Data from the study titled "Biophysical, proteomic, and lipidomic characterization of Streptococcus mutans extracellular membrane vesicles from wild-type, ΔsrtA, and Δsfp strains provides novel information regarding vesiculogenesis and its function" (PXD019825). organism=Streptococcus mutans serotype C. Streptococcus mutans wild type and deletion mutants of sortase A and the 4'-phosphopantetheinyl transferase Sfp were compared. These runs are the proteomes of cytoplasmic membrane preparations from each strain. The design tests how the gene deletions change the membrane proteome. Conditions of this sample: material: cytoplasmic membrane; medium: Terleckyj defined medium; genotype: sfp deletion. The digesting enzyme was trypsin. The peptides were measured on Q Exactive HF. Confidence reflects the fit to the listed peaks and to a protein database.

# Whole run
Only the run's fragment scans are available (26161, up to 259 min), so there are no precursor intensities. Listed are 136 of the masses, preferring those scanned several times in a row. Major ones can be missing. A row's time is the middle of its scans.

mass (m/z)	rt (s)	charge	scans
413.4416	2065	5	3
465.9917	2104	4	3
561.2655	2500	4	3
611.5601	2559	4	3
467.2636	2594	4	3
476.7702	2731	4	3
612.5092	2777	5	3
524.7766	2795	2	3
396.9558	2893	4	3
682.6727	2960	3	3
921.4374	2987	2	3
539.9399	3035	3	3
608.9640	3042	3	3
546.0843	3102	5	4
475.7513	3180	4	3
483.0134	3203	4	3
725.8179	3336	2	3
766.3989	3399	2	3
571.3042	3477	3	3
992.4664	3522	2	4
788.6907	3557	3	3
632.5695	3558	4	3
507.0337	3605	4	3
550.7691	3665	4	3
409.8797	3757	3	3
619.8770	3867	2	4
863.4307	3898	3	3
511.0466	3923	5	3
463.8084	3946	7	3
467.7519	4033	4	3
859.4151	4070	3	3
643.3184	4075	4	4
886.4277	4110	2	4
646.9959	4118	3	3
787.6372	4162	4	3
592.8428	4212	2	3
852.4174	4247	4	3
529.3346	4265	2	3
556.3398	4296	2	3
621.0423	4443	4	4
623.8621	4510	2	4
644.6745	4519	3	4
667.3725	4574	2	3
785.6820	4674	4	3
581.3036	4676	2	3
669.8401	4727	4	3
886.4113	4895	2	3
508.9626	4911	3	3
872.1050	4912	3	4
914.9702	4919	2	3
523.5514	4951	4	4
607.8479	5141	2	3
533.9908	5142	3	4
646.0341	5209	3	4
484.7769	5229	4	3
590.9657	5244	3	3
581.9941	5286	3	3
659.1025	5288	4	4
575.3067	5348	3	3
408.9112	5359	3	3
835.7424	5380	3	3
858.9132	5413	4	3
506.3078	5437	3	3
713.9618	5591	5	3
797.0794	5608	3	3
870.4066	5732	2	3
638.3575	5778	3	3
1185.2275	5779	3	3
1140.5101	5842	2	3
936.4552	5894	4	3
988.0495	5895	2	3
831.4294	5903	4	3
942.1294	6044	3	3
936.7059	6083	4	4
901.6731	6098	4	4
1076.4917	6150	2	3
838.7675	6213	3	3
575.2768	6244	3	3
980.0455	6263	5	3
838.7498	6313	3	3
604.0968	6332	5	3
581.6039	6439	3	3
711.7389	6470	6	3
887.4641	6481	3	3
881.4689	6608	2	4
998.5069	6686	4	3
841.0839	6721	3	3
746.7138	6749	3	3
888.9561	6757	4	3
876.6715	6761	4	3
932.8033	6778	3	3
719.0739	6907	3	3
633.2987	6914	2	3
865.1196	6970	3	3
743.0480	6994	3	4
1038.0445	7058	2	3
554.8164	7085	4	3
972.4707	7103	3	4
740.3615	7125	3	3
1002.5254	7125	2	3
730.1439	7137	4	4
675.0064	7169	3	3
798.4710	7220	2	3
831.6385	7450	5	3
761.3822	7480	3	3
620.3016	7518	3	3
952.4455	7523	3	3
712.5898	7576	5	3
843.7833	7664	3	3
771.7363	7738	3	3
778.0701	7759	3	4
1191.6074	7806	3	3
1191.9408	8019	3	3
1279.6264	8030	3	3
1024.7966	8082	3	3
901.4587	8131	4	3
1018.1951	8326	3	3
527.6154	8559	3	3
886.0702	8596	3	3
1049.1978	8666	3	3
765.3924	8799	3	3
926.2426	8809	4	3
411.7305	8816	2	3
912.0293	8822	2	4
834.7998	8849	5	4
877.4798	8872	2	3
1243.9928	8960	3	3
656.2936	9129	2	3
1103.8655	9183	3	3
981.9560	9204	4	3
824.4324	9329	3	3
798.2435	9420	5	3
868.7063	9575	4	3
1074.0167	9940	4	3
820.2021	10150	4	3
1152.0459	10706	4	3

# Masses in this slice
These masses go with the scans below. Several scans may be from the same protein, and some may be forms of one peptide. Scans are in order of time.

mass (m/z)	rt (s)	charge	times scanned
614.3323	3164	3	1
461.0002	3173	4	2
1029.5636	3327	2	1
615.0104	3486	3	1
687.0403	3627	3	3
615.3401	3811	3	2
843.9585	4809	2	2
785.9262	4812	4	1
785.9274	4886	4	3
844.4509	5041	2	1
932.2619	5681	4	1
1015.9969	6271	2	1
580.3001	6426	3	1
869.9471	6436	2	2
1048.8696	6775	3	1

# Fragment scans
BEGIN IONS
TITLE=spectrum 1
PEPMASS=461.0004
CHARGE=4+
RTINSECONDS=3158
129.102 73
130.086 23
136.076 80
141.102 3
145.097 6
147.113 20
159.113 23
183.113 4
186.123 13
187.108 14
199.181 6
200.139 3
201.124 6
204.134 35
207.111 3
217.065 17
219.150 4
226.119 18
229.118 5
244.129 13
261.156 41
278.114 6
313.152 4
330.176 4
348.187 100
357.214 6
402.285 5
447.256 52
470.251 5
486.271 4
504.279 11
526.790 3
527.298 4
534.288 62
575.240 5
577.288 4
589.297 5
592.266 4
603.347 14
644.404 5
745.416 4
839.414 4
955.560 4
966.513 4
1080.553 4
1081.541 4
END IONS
Hits:
1) IDKFVKDAYNLSVSGGK [99%]
Protein: Transporter substrate-binding domain-containing protein (IGS65_004050, A0AAX1K4K2)
Peak labels: 129.102 y1-H2O+; 130.086 y1-NH3+; 136.076 imm. Y; 147.113 y1+; 186.123 y2-H2O+; 187.108 y2-NH3+; 201.124 a2+; 204.134 y2+; 229.118 b2+; 244.129 y3-NH3+; 261.156 y3+; 278.114 int YN; 330.176 y4-H2O+; 348.187 y4+; 357.214 b3+; 447.256 y5+; 486.271 b4-H2O+; 504.279 b4+; 534.288 y6+; 589.297 b10-NH3++; 603.347 b5+

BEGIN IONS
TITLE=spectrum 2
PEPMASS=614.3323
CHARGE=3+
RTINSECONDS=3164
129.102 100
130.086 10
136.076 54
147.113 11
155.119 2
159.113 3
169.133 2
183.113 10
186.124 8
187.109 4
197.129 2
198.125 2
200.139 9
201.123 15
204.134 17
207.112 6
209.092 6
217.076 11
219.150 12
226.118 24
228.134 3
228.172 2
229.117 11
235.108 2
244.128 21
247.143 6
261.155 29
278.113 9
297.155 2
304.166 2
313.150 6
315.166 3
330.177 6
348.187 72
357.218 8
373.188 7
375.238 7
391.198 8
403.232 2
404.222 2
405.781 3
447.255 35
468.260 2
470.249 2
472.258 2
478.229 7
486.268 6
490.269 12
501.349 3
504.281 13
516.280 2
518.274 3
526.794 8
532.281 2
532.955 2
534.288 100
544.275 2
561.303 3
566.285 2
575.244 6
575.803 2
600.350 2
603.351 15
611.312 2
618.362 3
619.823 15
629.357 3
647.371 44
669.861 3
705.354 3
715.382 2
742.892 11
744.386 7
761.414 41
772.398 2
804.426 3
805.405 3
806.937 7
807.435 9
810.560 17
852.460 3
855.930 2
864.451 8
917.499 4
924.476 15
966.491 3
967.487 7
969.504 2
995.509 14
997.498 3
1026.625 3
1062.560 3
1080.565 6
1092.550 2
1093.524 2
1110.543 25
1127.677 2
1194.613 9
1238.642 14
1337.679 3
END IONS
Same neutral mass as scan 1, at another charge and at about the same time. The peaks in common include that scan's b4+, b5+, y1+, y2+, y3+, y4+, y5+ and y6+.
Hits:
1) IDKFVKDAYNLSVSGGK [99%]
Protein: Transporter substrate-binding domain-containing protein (IGS65_004050, A0AAX1K4K2)
Peak labels: 129.102 y1-H2O+; 130.086 y1-NH3+; 136.076 imm. Y; 147.113 y1+; 186.124 y2-H2O+; 187.109 y2-NH3+; 200.139 int NL-CO; 201.123 a2+; 204.134 y2+; 207.112 int AY-CO; 219.150 int FV-CO; 228.134 int NL; 228.172 int VK; 229.117 b2+; 235.108 int AY; 244.128 y3-NH3+; 247.143 int FV; 261.155 y3+; 278.113 int YN; 315.166 int KDA; 330.177 y4-H2O+; 348.187 y4+; 375.238 int KFV; 391.198 int DKF; 447.255 y5+; 478.229 int KDAY; 486.268 b4-H2O+; 490.269 int DKFV; 504.281 b4+; 516.280 y6-H2O+; 532.281 b9-NH3++; 534.288 y6+; 603.351 b5+; 611.312 y12-NH3++; 619.823 y12++; 629.357 y7-H2O+; 647.371 y7+; 742.892 y14++; 744.386 y8-NH3+; 761.414 y8+; 806.937 y15++; 807.435 y15++ isotope; 855.930 y16-NH3++; 864.451 y16++; 917.499 b8+; 924.476 y9+; 995.509 y10+; 1062.560 b9-H2O+; 1080.565 b9+; 1093.524 y11-NH3+; 1110.543 y11+; 1194.613 b10+; 1238.642 y12+

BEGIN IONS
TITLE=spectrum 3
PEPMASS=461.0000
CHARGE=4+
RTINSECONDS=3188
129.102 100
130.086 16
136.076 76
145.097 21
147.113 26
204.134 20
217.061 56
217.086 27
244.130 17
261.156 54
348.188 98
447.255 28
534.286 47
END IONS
The same precursor as scan 1. Shared peaks include scan 1's y1+, y2+, y3+, y4+, y5+ and y6+.
Hits:
1) IDKFVKDAYNLSVSGGK [90%]
Protein: Transporter substrate-binding domain-containing protein (IGS65_004050, A0AAX1K4K2)
Peak labels: 129.102 y1-H2O+; 130.086 y1-NH3+; 136.076 imm. Y; 147.113 y1+; 204.134 y2+; 244.130 y3-NH3+; 261.156 y3+; 348.188 y4+; 447.255 y5+; 534.286 y6+

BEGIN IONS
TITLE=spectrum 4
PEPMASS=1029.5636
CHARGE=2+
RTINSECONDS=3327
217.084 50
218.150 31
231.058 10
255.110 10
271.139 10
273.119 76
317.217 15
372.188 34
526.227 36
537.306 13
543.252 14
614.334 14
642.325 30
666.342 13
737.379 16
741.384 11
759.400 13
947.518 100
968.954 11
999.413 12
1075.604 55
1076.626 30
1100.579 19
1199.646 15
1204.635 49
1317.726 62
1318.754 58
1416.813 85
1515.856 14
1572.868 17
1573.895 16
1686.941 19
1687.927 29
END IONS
Hits:
1) SGQVNGVVLEKPIAEGYVAK [99%]
Protein: Transporter substrate-binding domain-containing protein (IGS65_004050, A0AAX1K4K2)
Peak labels: 218.150 y2+; 255.110 b3-H2O+; 271.139 int VNG; 273.119 b3+; 317.217 y3+; 372.188 b4+; 526.227 b6-NH3+; 537.306 y5+; 543.252 b6+; 642.325 b7+; 666.342 y6+; 737.379 y7+; 741.384 b8+; 947.518 y9+; 1075.604 y10+; 1204.635 y11+; 1317.726 y12+; 1416.813 y13+; 1515.856 y14+; 1572.868 y15+; 1686.941 y16+

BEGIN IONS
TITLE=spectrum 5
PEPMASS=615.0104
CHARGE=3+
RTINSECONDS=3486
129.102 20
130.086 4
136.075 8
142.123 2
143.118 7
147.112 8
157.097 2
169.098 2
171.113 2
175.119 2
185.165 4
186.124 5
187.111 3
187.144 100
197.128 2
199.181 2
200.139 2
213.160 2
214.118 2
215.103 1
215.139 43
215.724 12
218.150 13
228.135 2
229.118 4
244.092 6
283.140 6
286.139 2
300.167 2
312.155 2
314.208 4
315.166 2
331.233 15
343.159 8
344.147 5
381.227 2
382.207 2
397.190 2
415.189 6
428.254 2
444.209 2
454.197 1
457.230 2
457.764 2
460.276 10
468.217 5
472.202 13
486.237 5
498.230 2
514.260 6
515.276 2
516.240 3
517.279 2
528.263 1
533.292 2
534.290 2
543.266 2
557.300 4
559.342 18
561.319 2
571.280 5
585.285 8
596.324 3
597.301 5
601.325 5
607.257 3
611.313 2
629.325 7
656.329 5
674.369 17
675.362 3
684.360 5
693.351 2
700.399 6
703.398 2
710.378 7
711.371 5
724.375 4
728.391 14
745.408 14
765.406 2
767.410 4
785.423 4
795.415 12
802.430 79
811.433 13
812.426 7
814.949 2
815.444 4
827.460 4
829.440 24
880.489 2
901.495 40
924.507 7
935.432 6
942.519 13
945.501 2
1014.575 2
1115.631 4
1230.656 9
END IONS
Hits:
1) TLVNGKDTIVGADVEIAK [99%]
Protein: Transporter substrate-binding domain-containing protein (IGS65_004050, A0AAX1K4K2)
Peak labels: 129.102 y1-H2O+; 130.086 y1-NH3+; 147.112 y1+; 157.097 int VG; 185.165 int LV-CO; 186.124 int GK; 187.144 a2+; 197.128 b2-H2O+; 200.139 y2-H2O+; 213.160 int LV; 214.118 int VN; 215.103 int DV; 215.139 b2+; 218.150 y2+; 228.135 int VGA; 229.118 int VE; 244.092 int GAD; 286.139 int ADV; 300.167 int NGK; 314.208 b3+; 331.233 y3+; 343.159 int VGAD; 344.147 int DVE; 428.254 b4+; 457.230 int DVEI; 460.276 y4+; 559.342 y5+; 674.369 y6+; 700.399 a7+; 710.378 b7-H2O+; 711.371 b7-NH3+; 728.391 b7+; 745.408 y7+; 765.406 y15++; 802.430 y8+; 811.433 b8-H2O+; 814.949 y16++; 815.444 y16++ isotope; 829.440 b8+; 901.495 y9+; 924.507 b9-H2O+; 942.519 b9+; 1014.575 y10+; 1115.631 y11+; 1230.656 y12+

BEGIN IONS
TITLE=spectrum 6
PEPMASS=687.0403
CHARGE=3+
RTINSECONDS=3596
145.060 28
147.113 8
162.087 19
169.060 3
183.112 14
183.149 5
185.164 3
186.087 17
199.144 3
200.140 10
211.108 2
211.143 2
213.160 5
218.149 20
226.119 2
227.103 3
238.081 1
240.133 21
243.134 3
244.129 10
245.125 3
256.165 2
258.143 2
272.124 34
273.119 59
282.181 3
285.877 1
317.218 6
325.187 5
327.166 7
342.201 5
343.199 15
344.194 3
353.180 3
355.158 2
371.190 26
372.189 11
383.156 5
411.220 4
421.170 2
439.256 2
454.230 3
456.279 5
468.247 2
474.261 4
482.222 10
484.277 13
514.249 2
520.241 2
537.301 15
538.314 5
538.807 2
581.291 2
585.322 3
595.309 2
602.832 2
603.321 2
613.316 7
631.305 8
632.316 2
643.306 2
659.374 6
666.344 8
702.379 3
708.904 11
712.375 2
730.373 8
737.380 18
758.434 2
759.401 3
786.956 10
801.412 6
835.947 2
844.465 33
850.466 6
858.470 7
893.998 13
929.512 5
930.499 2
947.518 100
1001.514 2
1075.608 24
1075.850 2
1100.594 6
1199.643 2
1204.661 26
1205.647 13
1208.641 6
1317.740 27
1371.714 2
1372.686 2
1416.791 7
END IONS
Relative to scan 4, this peptide measures about 0.99 Da heavier. Recurring here: that scan's y3+, y5+, y6+, y7+, y9+, y10+, y11+ and y12+. Shifted by that mass: scan 4's b7+ to 643.306.
Hits:
1) SGQVN[Deamidated]GVVLEKPIAEGYVAK [99%]
Protein: Transporter substrate-binding domain-containing protein (IGS65_004050, A0AAX1K4K2)
Peak labels: 145.060 b2+; 147.113 y1+; 183.149 int PI-CO; 185.164 int VL-CO; 186.087 int GQ; 199.144 int VV; 200.140 y2-H2O+; 211.143 int PI; 213.160 int VL; 218.149 y2+; 240.133 int EK-H2O; 243.134 int LE; 245.125 a3+; 256.165 int GVV; 258.143 int EK; 272.124 int VN[Deamidated]G; 273.119 b3+; 282.181 int PIA; 317.218 y3+; 342.201 int VLE; 344.194 a4+; 355.158 b4-NH3+; 371.190 int VN[Deamidated]GV; 372.189 b4+; 411.220 int PIAE; 421.170 int AEGY; 468.247 int PIAEG; 474.261 y9++; 537.301 y5+; 538.314 y10++; 602.832 y11++; 631.305 int PIAEGY; 643.306 b7+; 659.374 y12++; 666.344 y6+; 708.904 y13++; 737.380 y7+; 758.434 y14++; 786.956 y15++; 835.947 y16-NH3++; 844.465 y16++; 850.466 y8+; 893.998 y17++; 929.512 y9-H2O+; 930.499 y9-NH3+; 947.518 y9+; 1075.608 y10+; 1204.661 y11+; 1317.740 y12+

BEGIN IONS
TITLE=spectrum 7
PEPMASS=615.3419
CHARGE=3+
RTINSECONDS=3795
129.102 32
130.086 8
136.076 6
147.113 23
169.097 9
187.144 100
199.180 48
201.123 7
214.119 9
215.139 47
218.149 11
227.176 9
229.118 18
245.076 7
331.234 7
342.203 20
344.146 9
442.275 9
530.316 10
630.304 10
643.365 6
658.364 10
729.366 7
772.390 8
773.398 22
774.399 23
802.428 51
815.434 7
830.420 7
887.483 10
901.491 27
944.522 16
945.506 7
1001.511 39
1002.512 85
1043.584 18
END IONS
Against scan 5, this peptide measures about 0.99 Da heavier. Shared peaks include that scan's b2+, y1+, y2+, y3+, y8+ and y9+. Moved by the same mass, divided by the ion's charge: scan 5's b8+ to 830.420, y16++ to 815.434.
Hits:
1) TLVN[Deamidated]GKDTIVGADVEIAK [85%]
2) anything else [15%]
Protein: Transporter substrate-binding domain-containing protein (IGS65_004050, A0AAX1K4K2)
Peak labels: 129.102 y1-H2O+; 130.086 y1-NH3+; 147.113 y1+; 187.144 a2+; 201.123 y2-NH3+; 215.139 b2+; 218.149 y2+; 229.118 int VE; 331.234 y3+; 342.203 int VEI; 344.146 int DVE; 729.366 b7+; 802.428 y8+; 815.434 y16++; 830.420 b8+; 901.491 y9+

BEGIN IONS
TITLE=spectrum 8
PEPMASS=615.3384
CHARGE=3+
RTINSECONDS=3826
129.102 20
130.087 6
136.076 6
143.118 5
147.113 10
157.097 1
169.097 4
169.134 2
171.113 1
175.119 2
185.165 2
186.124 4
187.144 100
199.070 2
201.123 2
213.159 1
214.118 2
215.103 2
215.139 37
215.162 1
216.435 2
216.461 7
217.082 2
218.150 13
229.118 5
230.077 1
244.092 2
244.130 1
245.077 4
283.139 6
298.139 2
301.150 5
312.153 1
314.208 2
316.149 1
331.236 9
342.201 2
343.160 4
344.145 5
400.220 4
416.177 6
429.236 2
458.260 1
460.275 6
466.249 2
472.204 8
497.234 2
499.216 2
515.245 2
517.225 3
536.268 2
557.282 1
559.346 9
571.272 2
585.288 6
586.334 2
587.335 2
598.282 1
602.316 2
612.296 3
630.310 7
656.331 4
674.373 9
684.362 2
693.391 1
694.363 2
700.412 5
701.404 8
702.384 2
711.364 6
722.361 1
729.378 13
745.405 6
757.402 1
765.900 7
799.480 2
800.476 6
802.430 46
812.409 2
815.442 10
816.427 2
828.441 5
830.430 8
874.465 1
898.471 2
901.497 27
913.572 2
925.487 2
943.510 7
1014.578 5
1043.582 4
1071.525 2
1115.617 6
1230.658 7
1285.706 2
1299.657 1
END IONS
The same precursor as scan 7. Recurring here: scan 7's b7+, b8+, y1+, y2+, y3+, y8+, y9+ and y16++.
Hits:
1) TLVN[Deamidated]GKDTIVGADVEIAK [99%]
Protein: Transporter substrate-binding domain-containing protein (IGS65_004050, A0AAX1K4K2)
Peak labels: 129.102 y1-H2O+; 130.087 y1-NH3+; 147.113 y1+; 157.097 int VG; 185.165 int LV-CO; 186.124 int GK; 187.144 a2+; 199.070 int DT-H2O; 201.123 y2-NH3+; 213.159 int LV; 215.103 int VN[Deamidated]; 215.139 b2+; 217.082 int DT; 218.150 y2+; 229.118 int VE; 244.092 int GAD; 244.130 int KD; 301.150 int N[Deamidated]GK; 314.208 b3+; 331.236 y3+; 342.201 int VEI; 343.160 int VGAD; 344.145 int DVE; 400.220 int VN[Deamidated]GK; 416.177 int N[Deamidated]GKD; 429.236 b4+; 458.260 int KDTI; 460.275 y4+; 559.346 y5+; 674.373 y6+; 684.362 b14-NH3++; 711.364 b7-H2O+; 729.378 b7+; 745.405 y7+; 757.402 b15++; 765.900 y15++; 802.430 y8+; 812.409 b8-H2O+; 815.442 y16++; 830.430 b8+; 901.497 y9+; 925.487 b9-H2O+; 943.510 b9+; 1014.578 y10+; 1115.617 y11+; 1230.658 y12+

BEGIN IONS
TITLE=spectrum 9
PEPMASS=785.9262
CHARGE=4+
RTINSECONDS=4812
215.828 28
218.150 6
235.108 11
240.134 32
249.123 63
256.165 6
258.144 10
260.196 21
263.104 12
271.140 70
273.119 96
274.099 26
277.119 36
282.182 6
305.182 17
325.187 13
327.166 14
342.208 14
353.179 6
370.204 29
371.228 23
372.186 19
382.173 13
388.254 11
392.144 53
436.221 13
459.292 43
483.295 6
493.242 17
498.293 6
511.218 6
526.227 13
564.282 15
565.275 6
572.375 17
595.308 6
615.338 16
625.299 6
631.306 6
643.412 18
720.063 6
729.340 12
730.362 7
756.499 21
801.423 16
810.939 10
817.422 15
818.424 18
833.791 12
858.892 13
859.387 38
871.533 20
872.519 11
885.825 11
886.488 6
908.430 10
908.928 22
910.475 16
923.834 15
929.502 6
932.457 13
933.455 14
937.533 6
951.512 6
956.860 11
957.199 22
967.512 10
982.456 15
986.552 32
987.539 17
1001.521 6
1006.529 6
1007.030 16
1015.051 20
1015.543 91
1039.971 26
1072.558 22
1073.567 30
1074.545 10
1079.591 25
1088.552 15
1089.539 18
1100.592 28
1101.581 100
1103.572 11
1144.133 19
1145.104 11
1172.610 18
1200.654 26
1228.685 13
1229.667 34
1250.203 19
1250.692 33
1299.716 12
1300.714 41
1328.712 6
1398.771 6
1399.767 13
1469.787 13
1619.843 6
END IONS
Against scan 4, the neutral mass is about 1082.56 Da heavier. Shared peaks include that scan's b3+ and b4+. Moved by the same mass: that scan's y2+ to 1300.714 (y12+ here), y3+ to 1399.767 (y13+ here), y5+ to 1619.843 (y15+ here).
Hits:
1) SGQVNGVVLEKPIAEGYVAKN[Deamidated]DDLAIAQIK [95%]
Protein: Transporter substrate-binding domain-containing protein (IGS65_004050, A0AAX1K4K2)
Peak labels: 240.134 int EK-H2O; 256.165 int GVV; 258.144 int EK; 260.196 y2+; 271.140 int VNG; 273.119 b3+; 282.182 int PIA; 371.228 y3-NH3+; 372.186 b4+; 388.254 y3+; 459.292 y4+; 526.227 b6-NH3+; 572.375 y5+; 615.338 y11++; 625.299 b7-NH3+; 631.306 int PIAEGY; 643.412 y6+; 720.063 y20+++; 756.499 y7+; 801.423 y15-H2O++; 833.791 y23+++; 871.533 y8+; 885.825 y25+++; 910.475 y17++; 923.834 y26+++; 956.860 y27+++; 957.199 y27+++ isotope; 986.552 y9+; 1006.529 y19-H2O++; 1007.030 y19-NH3++; 1015.543 y19++; 1079.591 y20++; 1101.581 y10+; 1200.654 y22++; 1229.667 y11+; 1250.203 y23++; 1299.716 y24++; 1300.714 y12+; 1399.767 y13+; 1619.843 y15+

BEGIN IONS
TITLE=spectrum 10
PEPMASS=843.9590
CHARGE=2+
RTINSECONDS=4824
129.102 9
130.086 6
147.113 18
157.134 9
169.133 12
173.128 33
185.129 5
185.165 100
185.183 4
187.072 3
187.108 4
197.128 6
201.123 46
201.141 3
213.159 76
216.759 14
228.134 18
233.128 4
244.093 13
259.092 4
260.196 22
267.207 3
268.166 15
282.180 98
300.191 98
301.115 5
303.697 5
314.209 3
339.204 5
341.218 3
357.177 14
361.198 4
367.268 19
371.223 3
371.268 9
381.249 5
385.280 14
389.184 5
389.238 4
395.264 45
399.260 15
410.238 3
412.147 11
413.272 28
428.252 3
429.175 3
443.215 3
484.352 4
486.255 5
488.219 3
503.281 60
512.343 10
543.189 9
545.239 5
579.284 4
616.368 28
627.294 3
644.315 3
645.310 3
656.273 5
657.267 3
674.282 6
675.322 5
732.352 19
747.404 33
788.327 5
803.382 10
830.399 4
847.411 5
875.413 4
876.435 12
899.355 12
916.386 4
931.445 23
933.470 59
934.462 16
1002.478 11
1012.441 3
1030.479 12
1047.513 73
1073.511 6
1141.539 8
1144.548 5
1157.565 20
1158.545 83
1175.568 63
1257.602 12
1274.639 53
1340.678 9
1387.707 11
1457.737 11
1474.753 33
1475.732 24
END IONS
Hits:
1) IVSLVQNGEMINELK [99%]
Protein: Transporter substrate-binding domain-containing protein (IGS65_004050, A0AAX1K4K2)
Peak labels: 129.102 y1-H2O+; 130.086 y1-NH3+; 147.113 y1+; 173.128 int SL-CO; 185.165 a2+; 187.072 int GE; 187.108 int VS; 201.123 int SL; 213.159 b2+; 228.134 int VQ; 244.093 int NE; 260.196 y2+; 282.180 b3-H2O+; 300.191 b3+; 301.115 int NGE; 341.218 int LVQ; 357.177 int INE; 385.280 a4+; 389.238 y3+; 395.264 b4-H2O+; 399.260 int VSLV; 413.272 b4+; 428.252 int SLVQ; 429.175 int QNGE; 484.352 a5+; 486.255 y4-NH3+; 488.219 int EMIN; 503.281 y4+; 512.343 b5+; 579.284 y10-H2O++; 616.368 y5+; 747.404 y6+; 933.470 y8+; 1030.479 y9-NH3+; 1047.513 y9+; 1157.565 y10-H2O+; 1158.545 y10-NH3+; 1175.568 y10+; 1257.602 y11-NH3+; 1274.639 y11+; 1457.737 y13-NH3+; 1474.753 y13+
Looks chimeric with: AIEEEFGVTAAAPVAAAGAAGGEEAAAK [z=3] - 185.129 b2+; 443.215 b4+; 732.352 y8+; 803.382 y9+; 875.413 b8+; 931.445 y11+; 1002.478 y12+; 1340.678 y16+

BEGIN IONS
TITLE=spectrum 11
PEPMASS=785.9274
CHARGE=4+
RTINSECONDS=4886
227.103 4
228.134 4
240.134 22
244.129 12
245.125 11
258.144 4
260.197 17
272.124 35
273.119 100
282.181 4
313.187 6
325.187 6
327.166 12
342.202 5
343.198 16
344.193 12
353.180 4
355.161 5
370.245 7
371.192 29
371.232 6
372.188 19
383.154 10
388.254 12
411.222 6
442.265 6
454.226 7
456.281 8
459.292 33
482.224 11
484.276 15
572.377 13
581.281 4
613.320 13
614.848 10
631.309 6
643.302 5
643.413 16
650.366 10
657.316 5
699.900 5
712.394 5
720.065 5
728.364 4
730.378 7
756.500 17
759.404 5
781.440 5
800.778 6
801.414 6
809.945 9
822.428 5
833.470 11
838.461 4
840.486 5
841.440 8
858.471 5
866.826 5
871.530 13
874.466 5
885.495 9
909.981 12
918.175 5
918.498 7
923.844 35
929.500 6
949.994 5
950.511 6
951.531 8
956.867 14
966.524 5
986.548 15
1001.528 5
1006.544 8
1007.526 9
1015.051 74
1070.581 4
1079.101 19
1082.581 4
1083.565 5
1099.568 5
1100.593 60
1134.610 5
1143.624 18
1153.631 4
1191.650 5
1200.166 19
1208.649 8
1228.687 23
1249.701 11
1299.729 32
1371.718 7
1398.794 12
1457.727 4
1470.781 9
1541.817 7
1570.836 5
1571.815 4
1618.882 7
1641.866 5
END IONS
The same precursor as scan 9. A modification may sit on another residue here, which would move the fragments between the two sites. Recurring here: that scan's y4+, y5+, y6+, y7+, y8+, y9+, y26+++ and y27+++.
Hits:
1) SGQVN[Deamidated]GVVLEKPIAEGYVAKNDDLAIAQIK [95%]
Protein: Transporter substrate-binding domain-containing protein (IGS65_004050, A0AAX1K4K2)
Peak labels: 228.134 int QV; 240.134 int EK-H2O; 245.125 a3+; 258.144 int EK; 260.197 y2+; 272.124 int VN[Deamidated]G; 273.119 b3+; 282.181 int PIA; 313.187 int IAQ; 342.202 int VLE; 344.193 a4+; 355.161 b4-NH3+; 370.245 y7-NH3++; 371.192 int VN[Deamidated]GV; 371.232 y3-NH3+; 372.188 b4+; 388.254 y3+; 411.222 int PIAE; 442.265 y4-NH3+; 459.292 y4+; 572.377 y5+; 614.848 y11++; 631.309 int PIAEGY; 643.302 b7+; 643.413 y6+; 650.366 y12++; 699.900 y13++; 756.500 y7+; 781.440 y14++; 809.945 y15++; 833.470 y23+++; 871.530 y8+; 874.466 y16++; 885.495 y25+++; 909.981 y17++; 923.844 y26+++; 956.867 y27+++; 966.524 y18++; 986.548 y9+; 1006.544 y19-NH3++; 1015.051 y19++; 1070.581 y20-NH3++; 1079.101 y20++; 1082.581 y10-H2O+; 1083.565 y10-NH3+; 1100.593 y10+; 1134.610 y21-H2O++; 1143.624 y21++; 1191.650 b12-H2O+; 1200.166 y22++; 1228.687 y11+; 1249.701 y23++; 1299.729 y12+; 1398.794 y13+; 1570.836 prec++; 1618.882 y15+

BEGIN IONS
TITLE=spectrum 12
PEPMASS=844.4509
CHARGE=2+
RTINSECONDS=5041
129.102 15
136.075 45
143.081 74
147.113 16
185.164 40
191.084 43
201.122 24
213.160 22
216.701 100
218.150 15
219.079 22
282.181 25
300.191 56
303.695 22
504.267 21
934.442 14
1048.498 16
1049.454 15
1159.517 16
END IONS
Relative to scan 10, the neutral mass is about 0.98 Da heavier. Recurring here: scan 10's b2+, b3+ and y1+. Shifted by that mass: scan 10's y4+ to 504.267, y9+ to 1048.498.
Hits:
1) IVSLVQNGEMIN[Deamidated]ELK [85%]
2) anything else [15%]
Protein: Transporter substrate-binding domain-containing protein (IGS65_004050, A0AAX1K4K2)
Peak labels: 129.102 y1-H2O+; 147.113 y1+; 185.164 a2+; 213.160 b2+; 282.181 b3-H2O+; 300.191 b3+; 504.267 y4+; 1048.498 y9+

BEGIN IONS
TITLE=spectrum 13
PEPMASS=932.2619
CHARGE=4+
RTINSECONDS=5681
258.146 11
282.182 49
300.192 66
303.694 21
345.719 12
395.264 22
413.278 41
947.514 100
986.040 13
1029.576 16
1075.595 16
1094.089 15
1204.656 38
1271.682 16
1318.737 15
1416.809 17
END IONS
Compared with scan 4, the neutral mass is about 1667.91 Da heavier. Recurring here: scan 4's y9+, y10+, y11+ and y13+.
Hits:
1) IVSLVQNGEMINELKSGQVNGVVLEKPIAEGYVAK [90%]
Protein: Transporter substrate-binding domain-containing protein (IGS65_004050, A0AAX1K4K2)
Peak labels: 258.146 int EK; 282.182 b3-H2O+; 300.192 b3+; 395.264 b4-H2O+; 413.278 b4+; 947.514 y9+; 986.040 y19++; 1029.576 y20++; 1075.595 y10+; 1204.656 y11+; 1271.682 y24++; 1416.809 y13+

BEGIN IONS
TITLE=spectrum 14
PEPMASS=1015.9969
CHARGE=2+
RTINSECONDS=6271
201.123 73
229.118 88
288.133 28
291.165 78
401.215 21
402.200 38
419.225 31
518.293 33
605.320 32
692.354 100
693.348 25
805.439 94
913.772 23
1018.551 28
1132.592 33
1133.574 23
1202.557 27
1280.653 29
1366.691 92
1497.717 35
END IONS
Hits:
1) VEFSAMSFNNVLSSVQSGK [99%]
Protein: Transporter substrate-binding domain-containing protein (IGS65_004050, A0AAX1K4K2)
Peak labels: 201.123 a2+; 229.118 b2+; 291.165 y3+; 401.215 y4-H2O+; 402.200 y4-NH3+; 419.225 y4+; 518.293 y5+; 605.320 y6+; 692.354 y7+; 805.439 y8+; 1018.551 y10+; 1132.592 y11+; 1366.691 y13+

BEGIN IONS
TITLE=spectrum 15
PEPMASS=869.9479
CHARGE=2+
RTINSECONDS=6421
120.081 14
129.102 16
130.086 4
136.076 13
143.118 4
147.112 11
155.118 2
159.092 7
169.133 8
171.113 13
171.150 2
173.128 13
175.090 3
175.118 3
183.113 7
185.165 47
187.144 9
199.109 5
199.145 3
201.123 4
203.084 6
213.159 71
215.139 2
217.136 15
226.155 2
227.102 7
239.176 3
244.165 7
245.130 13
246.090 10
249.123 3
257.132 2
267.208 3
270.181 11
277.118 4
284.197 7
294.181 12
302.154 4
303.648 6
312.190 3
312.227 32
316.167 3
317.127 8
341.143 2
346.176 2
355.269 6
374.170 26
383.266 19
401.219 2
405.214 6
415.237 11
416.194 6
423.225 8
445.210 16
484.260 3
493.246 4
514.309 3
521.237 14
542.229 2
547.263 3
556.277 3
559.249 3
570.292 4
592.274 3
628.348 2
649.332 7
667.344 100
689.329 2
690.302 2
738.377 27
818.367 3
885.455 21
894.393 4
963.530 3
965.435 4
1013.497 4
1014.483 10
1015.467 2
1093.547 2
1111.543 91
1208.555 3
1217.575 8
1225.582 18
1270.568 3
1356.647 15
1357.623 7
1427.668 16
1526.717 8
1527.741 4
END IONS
Hits:
1) IVVAMNPEFAPFEFK [99%]
Protein: Transporter substrate-binding domain-containing protein (IGS65_004050, A0AAX1K4K2)
Peak labels: 120.081 imm. F; 129.102 y1-H2O+; 130.086 y1-NH3+; 143.118 int VA-CO; 147.112 y1+; 171.113 int VA; 171.150 int VV-CO; 175.090 int AM-CO; 185.165 a2+; 199.109 int PE-CO; 199.145 int VV; 203.084 int AM; 213.159 b2+; 227.102 int PE; 245.130 int PF; 246.090 int MN; 249.123 int EF-CO; 270.181 int VVA; 277.118 int EF; 294.181 y2+; 302.154 int VAM; 312.227 b3+; 316.167 int FAP; 317.127 int AMN; 341.143 int NPE; 355.269 a4+; 374.170 int PEF; 383.266 b4+; 401.219 int VVAM; 405.214 y3-H2O+; 416.194 int VAMN; 423.225 y3+; 445.210 int PEFA; 514.309 b5+; 521.237 int PFEF; 547.263 y9-H2O++; 556.277 y9++; 570.292 y4+; 628.348 b6+; 649.332 y5-H2O+; 667.344 y5+; 689.329 int PEFAPF; 738.377 y6+; 885.455 y7+; 1014.483 y8+; 1093.547 y9-H2O+; 1111.543 y9+; 1208.555 y10-NH3+; 1225.582 y10+; 1356.647 y11+; 1427.668 y12+; 1526.717 y13+

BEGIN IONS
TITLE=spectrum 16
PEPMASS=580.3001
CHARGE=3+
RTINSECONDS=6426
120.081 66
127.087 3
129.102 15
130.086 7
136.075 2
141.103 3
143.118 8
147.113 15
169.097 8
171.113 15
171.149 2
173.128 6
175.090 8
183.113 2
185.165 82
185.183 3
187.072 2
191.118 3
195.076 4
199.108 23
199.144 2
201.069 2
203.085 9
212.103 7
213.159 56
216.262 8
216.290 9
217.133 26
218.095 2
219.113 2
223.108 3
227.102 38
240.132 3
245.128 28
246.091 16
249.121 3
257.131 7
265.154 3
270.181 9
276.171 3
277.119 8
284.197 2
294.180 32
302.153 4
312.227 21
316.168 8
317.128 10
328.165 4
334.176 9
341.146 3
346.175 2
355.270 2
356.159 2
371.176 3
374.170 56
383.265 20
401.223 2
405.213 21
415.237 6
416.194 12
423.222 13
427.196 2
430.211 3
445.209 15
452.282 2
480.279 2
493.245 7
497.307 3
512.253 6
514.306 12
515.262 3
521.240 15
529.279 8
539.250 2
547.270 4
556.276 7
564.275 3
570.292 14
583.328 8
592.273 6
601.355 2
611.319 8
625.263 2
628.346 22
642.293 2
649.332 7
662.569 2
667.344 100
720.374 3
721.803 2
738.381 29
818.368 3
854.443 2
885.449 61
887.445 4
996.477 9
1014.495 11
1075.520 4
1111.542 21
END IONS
Same neutral mass as scan 15, at another charge and at about the same time. The peaks in common include that scan's y3+, y4+, y5+, y6+, y7+, y8+, y9+ and y9++.
Hits:
1) IVVAMNPEFAPFEFK [99%]
Protein: Transporter substrate-binding domain-containing protein (IGS65_004050, A0AAX1K4K2)
Peak labels: 120.081 imm. F; 129.102 y1-H2O+; 130.086 y1-NH3+; 141.103 int AP-CO; 143.118 int VA-CO; 147.113 y1+; 169.097 int AP; 171.113 int VA; 171.149 int VV-CO; 175.090 int AM-CO; 185.165 a2+; 191.118 int FA-CO; 199.108 int PE-CO; 199.144 int VV; 203.085 int AM; 212.103 int NP; 213.159 b2+; 217.133 int PF-CO; 218.095 int MN-CO; 219.113 int FA; 227.102 int PE; 245.128 int PF; 246.091 int MN; 249.121 int EF-CO; 270.181 int VVA; 276.171 y2-H2O+; 277.119 int EF; 294.180 y2+; 302.153 int VAM; 312.227 b3+; 317.128 int AMN; 334.176 y5++; 341.146 int NPE; 355.270 a4+; 356.159 int PEF-H2O; 374.170 int PEF; 383.265 b4+; 401.223 int VVAM; 405.213 y3-H2O+; 416.194 int VAMN; 423.222 y3+; 445.209 int PEFA; 514.306 b5+; 521.240 int PFEF; 547.270 y9-H2O++; 556.276 y9++; 570.292 y4+; 611.319 b6-NH3+; 628.346 b6+; 649.332 y5-H2O+; 667.344 y5+; 720.374 y6-H2O+; 738.381 y6+; 854.443 b8+; 885.449 y7+; 996.477 y8-H2O+; 1014.495 y8+; 1111.542 y9+

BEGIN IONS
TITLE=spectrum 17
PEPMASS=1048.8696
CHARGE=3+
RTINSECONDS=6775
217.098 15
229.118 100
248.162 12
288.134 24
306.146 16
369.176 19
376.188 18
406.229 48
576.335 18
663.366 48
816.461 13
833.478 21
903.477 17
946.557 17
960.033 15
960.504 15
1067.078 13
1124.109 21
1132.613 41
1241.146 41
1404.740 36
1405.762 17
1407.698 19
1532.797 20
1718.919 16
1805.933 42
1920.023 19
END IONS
Relative to scan 14, the neutral mass is about 1113.61 Da heavier. The peaks in common include that scan's b2+. Moved by the same mass: scan 14's y6+ to 1718.919 (y18+ here), y7+ to 1805.933 (y19+ here).
Hits:
1) VEFSAMSFNNVLSSVQSGKADIGISGISATK [90%]
Protein: Transporter substrate-binding domain-containing protein (IGS65_004050, A0AAX1K4K2)
Peak labels: 229.118 b2+; 248.162 y2+; 288.134 int FSA-H2O; 306.146 int FSA; 376.188 b3+; 406.229 y4+; 576.335 y6+; 663.366 y7+; 816.461 y17++; 833.478 y9+; 903.477 y19++; 946.557 y10+; 960.033 y20++; 1132.613 y12+; 1532.797 y16+; 1718.919 y18+; 1805.933 y19+

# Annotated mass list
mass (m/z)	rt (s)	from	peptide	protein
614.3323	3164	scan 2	IDKFVKDAYNLSVSGGK	Transporter substrate-binding domain-containing protein (A0AAX1K4K2)
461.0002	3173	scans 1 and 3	IDKFVKDAYNLSVSGGK	Transporter substrate-binding domain-containing protein (A0AAX1K4K2)
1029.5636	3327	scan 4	SGQVNGVVLEKPIAEGYVAK	Transporter substrate-binding domain-containing protein (A0AAX1K4K2)
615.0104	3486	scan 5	TLVNGKDTIVGADVEIAK	Transporter substrate-binding domain-containing protein (A0AAX1K4K2)
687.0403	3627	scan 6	SGQVN[Deamidated]GVVLEKPIAEGYVAK	Transporter substrate-binding domain-containing protein (A0AAX1K4K2)
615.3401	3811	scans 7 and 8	TLVN[Deamidated]GKDTIVGADVEIAK	Transporter substrate-binding domain-containing protein (A0AAX1K4K2)
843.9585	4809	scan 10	IVSLVQNGEMINELK	Transporter substrate-binding domain-containing protein (A0AAX1K4K2)
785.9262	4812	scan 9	SGQVNGVVLEKPIAEGYVAKN[Deamidated]DDLAIAQIK	Transporter substrate-binding domain-containing protein (A0AAX1K4K2)
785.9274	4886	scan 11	SGQVN[Deamidated]GVVLEKPIAEGYVAKNDDLAIAQIK	Transporter substrate-binding domain-containing protein (A0AAX1K4K2)
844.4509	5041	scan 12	IVSLVQNGEMIN[Deamidated]ELK	Transporter substrate-binding domain-containing protein (A0AAX1K4K2)
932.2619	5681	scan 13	IVSLVQNGEMINELKSGQVNGVVLEKPIAEGYVAK	Transporter substrate-binding domain-containing protein (A0AAX1K4K2)
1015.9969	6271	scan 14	VEFSAMSFNNVLSSVQSGK	Transporter substrate-binding domain-containing protein (A0AAX1K4K2)
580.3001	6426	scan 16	IVVAMNPEFAPFEFK	Transporter substrate-binding domain-containing protein (A0AAX1K4K2)
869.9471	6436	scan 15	IVVAMNPEFAPFEFK	Transporter substrate-binding domain-containing protein (A0AAX1K4K2)
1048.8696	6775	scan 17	VEFSAMSFNNVLSSVQSGKADIGISGISATK	Transporter substrate-binding domain-containing protein (A0AAX1K4K2)

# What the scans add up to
- Scans 1, 2, 3, 4, 5, 6, 7, 8, 9, 10, 11, 12, 13, 14, 15, 16 and 17: 9 peptides of Transporter substrate-binding domain-containing protein (IGS65_004050, A0AAX1K4K2). These scans cover residues 41-73, 83-113, 174-218 and 255-271 of its 271 residues.